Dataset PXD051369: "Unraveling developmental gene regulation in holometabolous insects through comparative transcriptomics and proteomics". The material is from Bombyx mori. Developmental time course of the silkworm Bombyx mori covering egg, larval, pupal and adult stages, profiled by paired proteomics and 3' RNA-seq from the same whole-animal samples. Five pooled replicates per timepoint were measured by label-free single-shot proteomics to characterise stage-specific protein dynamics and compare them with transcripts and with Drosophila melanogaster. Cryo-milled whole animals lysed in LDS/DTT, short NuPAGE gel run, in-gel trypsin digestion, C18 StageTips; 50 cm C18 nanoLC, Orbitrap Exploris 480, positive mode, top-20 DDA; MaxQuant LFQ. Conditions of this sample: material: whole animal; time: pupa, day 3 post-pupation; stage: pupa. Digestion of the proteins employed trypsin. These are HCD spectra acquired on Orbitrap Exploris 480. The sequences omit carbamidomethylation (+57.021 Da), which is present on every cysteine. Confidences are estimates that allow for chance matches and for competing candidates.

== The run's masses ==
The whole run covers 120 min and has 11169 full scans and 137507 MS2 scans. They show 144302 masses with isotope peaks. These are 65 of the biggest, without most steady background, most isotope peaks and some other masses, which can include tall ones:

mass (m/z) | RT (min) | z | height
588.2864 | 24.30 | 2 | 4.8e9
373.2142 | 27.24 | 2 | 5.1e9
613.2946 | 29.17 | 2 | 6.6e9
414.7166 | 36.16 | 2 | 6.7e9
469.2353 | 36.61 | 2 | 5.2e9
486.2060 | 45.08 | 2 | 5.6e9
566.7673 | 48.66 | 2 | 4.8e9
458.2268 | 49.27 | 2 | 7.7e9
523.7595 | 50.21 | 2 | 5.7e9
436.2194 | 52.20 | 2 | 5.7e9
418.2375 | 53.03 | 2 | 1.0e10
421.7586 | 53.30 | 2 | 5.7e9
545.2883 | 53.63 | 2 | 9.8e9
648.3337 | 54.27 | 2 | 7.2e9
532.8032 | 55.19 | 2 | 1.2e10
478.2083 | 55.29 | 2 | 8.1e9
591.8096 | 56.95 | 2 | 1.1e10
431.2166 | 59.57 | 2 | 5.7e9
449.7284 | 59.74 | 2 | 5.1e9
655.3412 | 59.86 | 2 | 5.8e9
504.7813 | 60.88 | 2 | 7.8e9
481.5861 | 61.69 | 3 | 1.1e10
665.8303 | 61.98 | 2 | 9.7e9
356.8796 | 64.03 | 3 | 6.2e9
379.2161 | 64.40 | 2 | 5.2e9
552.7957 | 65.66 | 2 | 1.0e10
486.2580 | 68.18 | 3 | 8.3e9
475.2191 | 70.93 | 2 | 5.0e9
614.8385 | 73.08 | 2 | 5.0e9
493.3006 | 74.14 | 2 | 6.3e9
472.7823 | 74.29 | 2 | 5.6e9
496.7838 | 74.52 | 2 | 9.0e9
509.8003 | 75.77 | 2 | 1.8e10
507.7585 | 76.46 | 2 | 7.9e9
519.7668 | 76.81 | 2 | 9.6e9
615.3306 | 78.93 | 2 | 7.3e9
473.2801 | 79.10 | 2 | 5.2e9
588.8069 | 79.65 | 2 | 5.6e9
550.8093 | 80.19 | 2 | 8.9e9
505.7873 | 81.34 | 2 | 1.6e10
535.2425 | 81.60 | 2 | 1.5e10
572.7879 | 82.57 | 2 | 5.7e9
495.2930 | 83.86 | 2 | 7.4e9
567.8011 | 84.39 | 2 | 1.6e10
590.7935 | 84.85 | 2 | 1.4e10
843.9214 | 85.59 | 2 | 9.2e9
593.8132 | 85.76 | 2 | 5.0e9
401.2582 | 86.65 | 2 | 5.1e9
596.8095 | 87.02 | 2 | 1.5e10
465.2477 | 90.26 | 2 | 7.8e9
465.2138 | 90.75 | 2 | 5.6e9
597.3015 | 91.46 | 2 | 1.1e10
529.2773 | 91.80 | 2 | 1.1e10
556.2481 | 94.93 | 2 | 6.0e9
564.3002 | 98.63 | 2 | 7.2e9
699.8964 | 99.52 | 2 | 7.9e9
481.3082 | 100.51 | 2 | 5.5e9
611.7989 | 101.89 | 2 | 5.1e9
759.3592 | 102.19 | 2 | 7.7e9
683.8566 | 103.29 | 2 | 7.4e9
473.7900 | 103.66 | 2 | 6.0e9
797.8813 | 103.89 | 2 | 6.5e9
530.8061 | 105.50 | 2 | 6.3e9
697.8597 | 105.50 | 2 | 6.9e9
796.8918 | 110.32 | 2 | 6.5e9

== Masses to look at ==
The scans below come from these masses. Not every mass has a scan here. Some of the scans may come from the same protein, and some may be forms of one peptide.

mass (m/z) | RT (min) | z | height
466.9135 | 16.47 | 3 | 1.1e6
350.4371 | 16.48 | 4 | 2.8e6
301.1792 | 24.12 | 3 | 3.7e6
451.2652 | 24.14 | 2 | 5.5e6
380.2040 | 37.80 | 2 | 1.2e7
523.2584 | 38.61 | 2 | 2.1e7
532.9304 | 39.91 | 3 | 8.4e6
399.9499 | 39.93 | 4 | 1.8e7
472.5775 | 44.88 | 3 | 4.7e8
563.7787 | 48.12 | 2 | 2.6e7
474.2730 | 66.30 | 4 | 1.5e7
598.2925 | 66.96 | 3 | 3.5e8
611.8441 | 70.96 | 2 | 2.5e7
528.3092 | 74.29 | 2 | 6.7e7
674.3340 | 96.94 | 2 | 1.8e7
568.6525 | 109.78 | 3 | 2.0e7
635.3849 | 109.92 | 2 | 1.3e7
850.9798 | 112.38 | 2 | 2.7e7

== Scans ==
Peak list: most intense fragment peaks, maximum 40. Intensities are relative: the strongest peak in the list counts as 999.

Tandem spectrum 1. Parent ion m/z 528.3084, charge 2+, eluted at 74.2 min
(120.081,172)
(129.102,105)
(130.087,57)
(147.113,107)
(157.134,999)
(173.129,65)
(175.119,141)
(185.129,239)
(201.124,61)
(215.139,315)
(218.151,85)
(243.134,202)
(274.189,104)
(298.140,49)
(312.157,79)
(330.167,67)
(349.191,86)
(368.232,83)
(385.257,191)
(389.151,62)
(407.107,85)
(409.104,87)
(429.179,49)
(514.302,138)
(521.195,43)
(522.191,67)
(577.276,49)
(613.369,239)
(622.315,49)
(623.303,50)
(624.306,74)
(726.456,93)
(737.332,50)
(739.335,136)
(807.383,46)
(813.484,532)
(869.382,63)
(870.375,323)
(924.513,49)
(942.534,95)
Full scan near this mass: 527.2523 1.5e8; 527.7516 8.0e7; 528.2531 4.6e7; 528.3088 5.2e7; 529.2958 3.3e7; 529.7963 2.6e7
Labelled peaks: 175.119 (y1), 215.139 (a2), 243.134 (b2), 312.157 (b3-H2O), 330.167 (b3), 368.232 (y3-NH3), 385.257 (y3), 514.302 (y4), 613.369 (y5), 726.456 (y6), 813.484 (y7), 924.513 (y8-H2O), 942.534 (y8)
Proposed sequence: LESLVEPLR (high)

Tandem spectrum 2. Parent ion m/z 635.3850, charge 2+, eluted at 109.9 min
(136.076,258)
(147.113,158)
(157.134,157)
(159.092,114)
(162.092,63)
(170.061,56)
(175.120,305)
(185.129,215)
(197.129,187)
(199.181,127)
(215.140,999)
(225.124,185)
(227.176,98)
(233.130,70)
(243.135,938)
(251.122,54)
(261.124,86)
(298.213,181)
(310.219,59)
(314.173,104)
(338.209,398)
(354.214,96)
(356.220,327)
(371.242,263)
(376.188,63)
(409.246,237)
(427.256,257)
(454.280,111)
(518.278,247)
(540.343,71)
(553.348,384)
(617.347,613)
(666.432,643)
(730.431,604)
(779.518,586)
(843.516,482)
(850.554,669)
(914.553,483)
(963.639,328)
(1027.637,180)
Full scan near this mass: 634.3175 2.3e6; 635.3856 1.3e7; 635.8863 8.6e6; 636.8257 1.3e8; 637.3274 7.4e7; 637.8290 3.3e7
Labelled peaks: 157.134 (int LA-CO), 175.120 (y1), 185.129 (int LA), 197.129 (int PV), 199.181 (int LL-CO), 215.140 (a2), 225.124 (b2-H2O), 227.176 (int LL), 243.135 (b2), 298.213 (int LLA), 338.209 (b3-H2O), 354.214 (y3-NH3), 356.220 (b3), 371.242 (y3), 409.246 (b4-H2O), 427.256 (b4), 454.280 (y4-CH4SO), 518.278 (y4), 540.343 (b5), 553.348 (y5-CH4SO), 617.347 (y5), 666.432 (y6-CH4SO), 730.431 (y6), 779.518 (y7-CH4SO), 843.516 (y7), 850.554 (y8-CH4SO), 914.553 (y8), 963.639 (y9-CH4SO), 1027.637 (y9)
Proposed sequence: ELLALLVM(ox)PVR (high)

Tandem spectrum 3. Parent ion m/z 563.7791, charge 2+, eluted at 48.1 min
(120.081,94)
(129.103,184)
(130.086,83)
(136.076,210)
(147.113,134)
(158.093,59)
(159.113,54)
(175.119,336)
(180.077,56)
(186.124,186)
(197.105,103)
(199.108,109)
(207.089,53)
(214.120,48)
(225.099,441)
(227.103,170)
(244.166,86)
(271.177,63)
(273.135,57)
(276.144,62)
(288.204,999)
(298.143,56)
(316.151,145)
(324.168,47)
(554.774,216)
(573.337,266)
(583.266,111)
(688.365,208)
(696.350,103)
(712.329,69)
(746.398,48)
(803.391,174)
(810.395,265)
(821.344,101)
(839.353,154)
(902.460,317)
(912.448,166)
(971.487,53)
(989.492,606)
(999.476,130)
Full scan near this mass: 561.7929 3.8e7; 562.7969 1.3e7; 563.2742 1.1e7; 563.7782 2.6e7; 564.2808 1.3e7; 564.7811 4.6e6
Labelled peaks: 158.093 (y1-NH3), 175.119 (y1), 197.105 (a2), 207.089 (b2-H2O), 225.099 (b2), 271.177 (y2-NH3), 288.204 (y2), 324.168 (b3), 554.774 (prec-H2O^2), 573.337 (y5), 688.365 (y6), 803.391 (y7), 821.344 (b8-H2O), 839.353 (b8), 902.460 (y8), 971.487 (y9-H2O), 989.492 (y9)
Proposed sequence: HSVDDGLDLR (high)

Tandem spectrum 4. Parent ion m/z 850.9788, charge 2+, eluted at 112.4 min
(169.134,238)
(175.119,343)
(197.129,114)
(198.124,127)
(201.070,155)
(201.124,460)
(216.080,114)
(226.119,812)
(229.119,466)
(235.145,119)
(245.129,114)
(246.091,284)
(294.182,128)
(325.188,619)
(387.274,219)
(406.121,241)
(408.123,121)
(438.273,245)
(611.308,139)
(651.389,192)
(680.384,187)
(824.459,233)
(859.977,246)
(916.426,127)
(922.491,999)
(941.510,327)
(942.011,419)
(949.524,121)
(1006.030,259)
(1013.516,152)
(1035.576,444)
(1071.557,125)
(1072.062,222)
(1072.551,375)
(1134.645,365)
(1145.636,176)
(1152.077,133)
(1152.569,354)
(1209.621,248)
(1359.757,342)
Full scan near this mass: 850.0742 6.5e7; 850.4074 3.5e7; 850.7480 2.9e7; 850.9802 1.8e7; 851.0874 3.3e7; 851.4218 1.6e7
Labelled peaks: 201.124 (a2), 229.119 (b2), 325.188 (int PQV), 438.273 (int LPQV), 611.308 (y5), 680.384 (y12^2), 922.491 (y8), 1035.576 (y9), 1134.645 (y10), 1359.757 (y12)
Proposed sequence: DLLPQVLPTIYAETK (fairly high)

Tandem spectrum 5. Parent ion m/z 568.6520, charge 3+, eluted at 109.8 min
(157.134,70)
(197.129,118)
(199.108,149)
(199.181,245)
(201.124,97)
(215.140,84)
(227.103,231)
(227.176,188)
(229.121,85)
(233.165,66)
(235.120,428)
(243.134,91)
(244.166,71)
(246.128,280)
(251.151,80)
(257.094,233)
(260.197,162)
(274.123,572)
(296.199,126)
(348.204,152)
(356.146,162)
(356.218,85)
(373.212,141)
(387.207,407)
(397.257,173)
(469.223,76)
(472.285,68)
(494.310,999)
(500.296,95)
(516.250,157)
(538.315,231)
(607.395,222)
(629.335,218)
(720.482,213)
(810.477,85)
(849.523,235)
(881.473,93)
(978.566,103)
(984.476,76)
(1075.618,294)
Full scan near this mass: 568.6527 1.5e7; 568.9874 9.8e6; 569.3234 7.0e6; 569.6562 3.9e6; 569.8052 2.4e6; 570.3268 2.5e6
Labelled peaks: 199.108 (int EP-CO), 199.181 (int LL-CO), 215.140 (int LE-CO), 227.103 (int EP), 227.176 (int LL), 235.120 (int PH), 243.134 (int LE), 246.128 (a2), 251.151 (int HL), 260.197 (y2), 274.123 (b2), 348.204 (int LPH), 356.146 (int EPE), 356.218 (int LLE), 387.207 (b3), 397.257 (y3), 494.310 (y4), 500.296 (b4), 516.250 (int CLLE), 538.315 (y9^2), 607.395 (y5), 629.335 (b5), 720.482 (y6), 849.523 (y7), 978.566 (y8), 984.476 (b8), 1075.618 (y9)
Proposed sequence: LCLLEPEELLPHLK (high)

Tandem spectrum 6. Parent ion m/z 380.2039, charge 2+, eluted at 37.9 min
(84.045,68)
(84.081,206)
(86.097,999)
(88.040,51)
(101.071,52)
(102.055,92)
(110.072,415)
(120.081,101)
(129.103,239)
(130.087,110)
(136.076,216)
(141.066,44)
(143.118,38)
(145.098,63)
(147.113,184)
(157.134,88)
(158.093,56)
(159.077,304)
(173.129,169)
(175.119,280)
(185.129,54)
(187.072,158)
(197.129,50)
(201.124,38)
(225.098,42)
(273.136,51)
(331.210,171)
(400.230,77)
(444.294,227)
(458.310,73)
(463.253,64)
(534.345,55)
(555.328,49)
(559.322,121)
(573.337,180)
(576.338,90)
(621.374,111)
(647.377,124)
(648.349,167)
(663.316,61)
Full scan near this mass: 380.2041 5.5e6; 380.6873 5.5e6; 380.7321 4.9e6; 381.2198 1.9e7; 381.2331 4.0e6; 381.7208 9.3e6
Labelled peaks: 84.045 (imm E-H2O), 86.097 (imm L/I), 88.040 (a1), 102.055 (imm E), 158.093 (y1-NH3), 159.077 (a2), 175.119 (y1), 187.072 (b2), 331.210 (y3), 444.294 (y4), 555.328 (y5-H2O), 573.337 (y5)
Proposed sequence: DAELGVR (fairly high)

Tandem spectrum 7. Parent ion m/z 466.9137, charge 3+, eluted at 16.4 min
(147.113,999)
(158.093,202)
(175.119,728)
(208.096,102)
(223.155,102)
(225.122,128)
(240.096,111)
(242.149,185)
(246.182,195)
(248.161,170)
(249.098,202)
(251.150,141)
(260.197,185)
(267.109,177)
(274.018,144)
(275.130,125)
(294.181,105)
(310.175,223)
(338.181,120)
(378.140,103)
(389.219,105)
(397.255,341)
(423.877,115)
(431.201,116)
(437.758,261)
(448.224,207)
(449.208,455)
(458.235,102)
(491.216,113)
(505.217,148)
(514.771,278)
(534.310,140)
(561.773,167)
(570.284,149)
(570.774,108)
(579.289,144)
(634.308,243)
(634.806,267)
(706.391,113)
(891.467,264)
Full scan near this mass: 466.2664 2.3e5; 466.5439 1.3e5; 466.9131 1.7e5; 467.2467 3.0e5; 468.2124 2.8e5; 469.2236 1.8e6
Labelled peaks: 147.113 (y1), 223.155 (int HI-CO), 225.122 (b2-NH3), 242.149 (b2), 249.098 (int EH-H2O), 251.150 (int HI), 260.197 (y2), 267.109 (int EH), 389.219 (y7^2), 397.255 (y3), 491.216 (b4-NH3), 514.771 (y9^2), 534.310 (y4), 570.284 (y10-H2O^2), 570.774 (y10-NH3^2), 579.289 (y10^2), 634.308 (y11-H2O^2), 634.806 (y11-NH3^2), 706.391 (y6), 891.467 (y8)
Proposed sequence: LQEHNATAHHIK (high)

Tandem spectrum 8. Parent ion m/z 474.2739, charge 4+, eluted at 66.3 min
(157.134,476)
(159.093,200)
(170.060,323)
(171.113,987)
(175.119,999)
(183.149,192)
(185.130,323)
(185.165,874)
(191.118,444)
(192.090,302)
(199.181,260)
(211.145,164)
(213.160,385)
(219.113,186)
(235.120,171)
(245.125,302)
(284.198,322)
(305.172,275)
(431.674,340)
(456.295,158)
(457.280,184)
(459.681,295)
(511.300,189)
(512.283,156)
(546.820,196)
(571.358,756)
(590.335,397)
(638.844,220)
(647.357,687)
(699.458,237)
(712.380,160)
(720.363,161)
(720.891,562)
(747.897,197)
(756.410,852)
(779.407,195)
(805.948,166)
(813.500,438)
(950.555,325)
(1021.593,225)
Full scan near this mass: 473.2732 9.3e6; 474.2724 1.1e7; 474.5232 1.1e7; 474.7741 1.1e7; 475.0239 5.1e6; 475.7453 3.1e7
Labelled peaks: 157.134 (int AL-CO), 171.113 (b2), 175.119 (y1), 185.130 (int AL), 185.165 (int LV-CO), 191.118 (int AF-CO), 213.160 (int LV), 219.113 (int AF), 284.198 (b3), 456.295 (y4-H2O), 457.280 (y4-NH3), 511.300 (y9^2), 546.820 (y10^2), 571.358 (y5), 590.335 (y11^2), 638.844 (y12-NH3^2), 647.357 (y12^2), 699.458 (y6), 712.380 (y13-NH3^2), 720.891 (y13^2), 747.897 (y14-NH3^2), 756.410 (y14^2), 805.948 (y15^2), 813.500 (y7), 950.555 (y8), 1021.593 (y9)
Proposed sequence: VALVAFNSAAHNKPSLVR (high)

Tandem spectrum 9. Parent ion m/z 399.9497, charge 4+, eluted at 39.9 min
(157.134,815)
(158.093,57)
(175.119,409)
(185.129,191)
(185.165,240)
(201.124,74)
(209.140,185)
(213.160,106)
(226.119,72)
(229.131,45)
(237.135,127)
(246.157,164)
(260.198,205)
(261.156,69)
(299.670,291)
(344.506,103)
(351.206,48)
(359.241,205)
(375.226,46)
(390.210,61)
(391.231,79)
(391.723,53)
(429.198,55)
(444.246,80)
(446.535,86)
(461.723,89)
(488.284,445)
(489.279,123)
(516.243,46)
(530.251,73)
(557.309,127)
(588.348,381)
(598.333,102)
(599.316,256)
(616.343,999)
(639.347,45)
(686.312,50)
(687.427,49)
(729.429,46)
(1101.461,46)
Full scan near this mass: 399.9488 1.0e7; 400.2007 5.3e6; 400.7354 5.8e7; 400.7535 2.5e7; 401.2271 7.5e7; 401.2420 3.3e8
Labelled peaks: 209.140 (a2), 237.135 (b2), 260.198 (y2), 375.226 (y3), 446.535 (b11^3), 461.723 (b8^2), 530.251 (b9^2)
Proposed sequence: HVEDGLRDHYDIK (fairly high)

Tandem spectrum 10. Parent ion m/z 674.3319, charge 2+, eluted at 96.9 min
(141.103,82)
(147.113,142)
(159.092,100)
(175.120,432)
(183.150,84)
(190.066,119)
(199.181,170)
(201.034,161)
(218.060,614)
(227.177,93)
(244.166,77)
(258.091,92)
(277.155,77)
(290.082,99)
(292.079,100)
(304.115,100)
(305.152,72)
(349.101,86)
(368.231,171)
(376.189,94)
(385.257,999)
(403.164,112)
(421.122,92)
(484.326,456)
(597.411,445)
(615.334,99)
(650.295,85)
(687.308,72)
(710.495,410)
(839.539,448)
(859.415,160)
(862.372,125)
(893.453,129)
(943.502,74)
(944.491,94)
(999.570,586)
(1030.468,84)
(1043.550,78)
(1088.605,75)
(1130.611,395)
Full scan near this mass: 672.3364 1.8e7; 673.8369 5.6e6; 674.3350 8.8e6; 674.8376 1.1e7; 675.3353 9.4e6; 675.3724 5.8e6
Labelled peaks: 175.120 (y1), 190.066 (a2), 199.181 (int LL-CO), 218.060 (b2), 227.177 (int LL), 290.082 (int CE), 292.079 (int CM), 349.101 (b3), 368.231 (y3-NH3), 385.257 (y3), 403.164 (int CEL), 421.122 (int MCE), 484.326 (y4), 597.411 (y5), 710.495 (y6), 839.539 (y7), 999.570 (y8), 1130.611 (y9)
Proposed sequence: GCMCELLVPLR (high)

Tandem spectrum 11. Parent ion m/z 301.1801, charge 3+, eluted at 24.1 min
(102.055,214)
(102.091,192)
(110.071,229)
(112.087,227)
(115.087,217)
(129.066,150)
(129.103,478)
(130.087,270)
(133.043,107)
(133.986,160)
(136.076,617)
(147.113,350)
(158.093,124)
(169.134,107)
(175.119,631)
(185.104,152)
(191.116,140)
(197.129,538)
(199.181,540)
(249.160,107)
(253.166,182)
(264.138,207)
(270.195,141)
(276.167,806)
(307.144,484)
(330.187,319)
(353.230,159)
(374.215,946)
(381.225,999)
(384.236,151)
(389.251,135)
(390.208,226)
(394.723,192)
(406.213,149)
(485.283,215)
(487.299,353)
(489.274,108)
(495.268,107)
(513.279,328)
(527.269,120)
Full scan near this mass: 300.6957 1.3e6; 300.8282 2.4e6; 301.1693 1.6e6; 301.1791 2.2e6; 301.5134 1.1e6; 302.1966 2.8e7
Labelled peaks: 102.055 (imm E), 112.087 (imm R-NH3), 158.093 (y1-NH3), 175.119 (y1), 253.166 (b2-NH3), 270.195 (b2), 276.167 (y2), 384.236 (b3), 389.251 (y3), 394.723 (y6^2), 485.283 (a4), 495.268 (b4-H2O), 513.279 (b4)
Proposed sequence: LRNEITR (high)

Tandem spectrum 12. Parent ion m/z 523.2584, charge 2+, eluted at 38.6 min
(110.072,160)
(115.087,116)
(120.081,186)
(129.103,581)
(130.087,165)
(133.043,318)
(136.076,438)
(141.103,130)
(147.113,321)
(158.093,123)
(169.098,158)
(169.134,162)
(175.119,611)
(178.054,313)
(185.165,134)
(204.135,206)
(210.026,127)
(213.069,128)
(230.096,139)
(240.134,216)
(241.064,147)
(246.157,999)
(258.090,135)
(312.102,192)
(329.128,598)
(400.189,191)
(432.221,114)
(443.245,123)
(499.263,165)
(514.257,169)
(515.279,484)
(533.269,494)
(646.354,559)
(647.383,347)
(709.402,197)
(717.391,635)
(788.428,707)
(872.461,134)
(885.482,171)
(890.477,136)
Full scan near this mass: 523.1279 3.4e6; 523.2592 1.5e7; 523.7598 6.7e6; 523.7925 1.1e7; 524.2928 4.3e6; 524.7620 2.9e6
Labelled peaks: 133.043 (a1), 141.103 (int PA-CO), 158.093 (y1-NH3), 169.098 (int PA), 175.119 (y1), 230.096 (a2), 240.134 (int PAA), 246.157 (y2), 258.090 (b2), 329.128 (b3), 432.221 (y4), 443.245 (y9^2), 514.257 (prec-H2O^2), 533.269 (y5), 646.354 (y6), 717.391 (y7), 788.428 (y8), 885.482 (y9)
Proposed sequence: CPAALTADAR (high)
Apparently also in the isolation window: RQDVPIYR (2+, m/z 523.79): 499.263 (b4), 709.402 (b6), 872.461 (b7), 890.477 (y7)

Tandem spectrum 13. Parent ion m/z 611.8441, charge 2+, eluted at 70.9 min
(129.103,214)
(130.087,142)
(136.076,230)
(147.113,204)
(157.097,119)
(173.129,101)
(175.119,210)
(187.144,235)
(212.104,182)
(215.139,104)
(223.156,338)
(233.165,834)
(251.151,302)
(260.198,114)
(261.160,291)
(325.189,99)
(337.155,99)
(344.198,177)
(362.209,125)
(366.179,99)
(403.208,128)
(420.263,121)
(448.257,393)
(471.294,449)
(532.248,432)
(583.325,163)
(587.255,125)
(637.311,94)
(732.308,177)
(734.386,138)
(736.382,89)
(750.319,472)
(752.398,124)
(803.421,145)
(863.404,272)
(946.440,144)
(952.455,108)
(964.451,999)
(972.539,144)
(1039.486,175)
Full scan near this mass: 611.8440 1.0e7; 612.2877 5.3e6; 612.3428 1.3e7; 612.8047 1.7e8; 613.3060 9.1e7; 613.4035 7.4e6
Labelled peaks: 129.103 (y1-H2O), 130.087 (y1-NH3), 147.113 (y1), 223.156 (a2), 251.151 (b2), 260.198 (y2), 325.189 (int PNL), 366.179 (b3), 471.294 (y4), 734.386 (b7-H2O), 752.398 (b7), 972.539 (y9)
Proposed sequence: HLDLSSVPNLK (high)

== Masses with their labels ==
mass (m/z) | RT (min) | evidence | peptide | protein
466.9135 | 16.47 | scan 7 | LQEHNATAHHIK | TATA-binding protein interacting (TIP20) domain-containing protein (A0A8R2GDZ6)
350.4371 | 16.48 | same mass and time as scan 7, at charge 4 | LQEHNATAHHIK | TATA-binding protein interacting (TIP20) domain-containing protein (A0A8R2GDZ6)
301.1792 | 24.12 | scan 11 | LRNEITR | TATA-binding protein interacting (TIP20) domain-containing protein (A0A8R2GDZ6)
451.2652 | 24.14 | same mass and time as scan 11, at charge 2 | LRNEITR | TATA-binding protein interacting (TIP20) domain-containing protein (A0A8R2GDZ6)
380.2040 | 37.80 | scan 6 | DAELGVR | TATA-binding protein interacting (TIP20) domain-containing protein (A0A8R2GDZ6)
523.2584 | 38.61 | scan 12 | CPAALTADAR | TATA-binding protein interacting (TIP20) domain-containing protein (A0A8R2GDZ6)
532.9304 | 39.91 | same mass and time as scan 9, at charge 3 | HVEDGLRDHYDIK | TATA-binding protein interacting (TIP20) domain-containing protein (A0A8R2GDZ6)
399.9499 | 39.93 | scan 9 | HVEDGLRDHYDIK | TATA-binding protein interacting (TIP20) domain-containing protein (A0A8R2GDZ6)
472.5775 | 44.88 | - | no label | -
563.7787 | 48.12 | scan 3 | HSVDDGLDLR | TATA-binding protein interacting (TIP20) domain-containing protein (A0A8R2GDZ6)
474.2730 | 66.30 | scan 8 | VALVAFNSAAHNKPSLVR | TATA-binding protein interacting (TIP20) domain-containing protein (A0A8R2GDZ6)
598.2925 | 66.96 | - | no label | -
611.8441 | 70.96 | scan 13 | HLDLSSVPNLK | TATA-binding protein interacting (TIP20) domain-containing protein (A0A8R2GDZ6)
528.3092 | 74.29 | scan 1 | LESLVEPLR | TATA-binding protein interacting (TIP20) domain-containing protein (A0A8R2GDZ6)
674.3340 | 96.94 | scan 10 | GCMCELLVPLR | TATA-binding protein interacting (TIP20) domain-containing protein (A0A8R2GDZ6)
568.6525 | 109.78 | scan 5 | LCLLEPEELLPHLK | TATA-binding protein interacting (TIP20) domain-containing protein (A0A8R2GDZ6)
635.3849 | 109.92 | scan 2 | ELLALLVM(ox)PVR | TATA-binding protein interacting (TIP20) domain-containing protein (A0A8R2GDZ6)
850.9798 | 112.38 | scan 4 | DLLPQVLPTIYAETK | TATA-binding protein interacting (TIP20) domain-containing protein (A0A8R2GDZ6)

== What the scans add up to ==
- Scans 1, 2, 3, 4, 5, 6, 7, 8, 9, 10, 11, 12 and 13: 13 peptides of TATA-binding protein interacting (TIP20) domain-containing protein (A0A8R2GDZ6). These scans cover residues 632-638, 736-745, 788-798, 800-811, 865-875, 980-993, 1028-1045, 1047-1079, 1095-1104, 1130-1142 and 1164-1172 of its 1255 residues.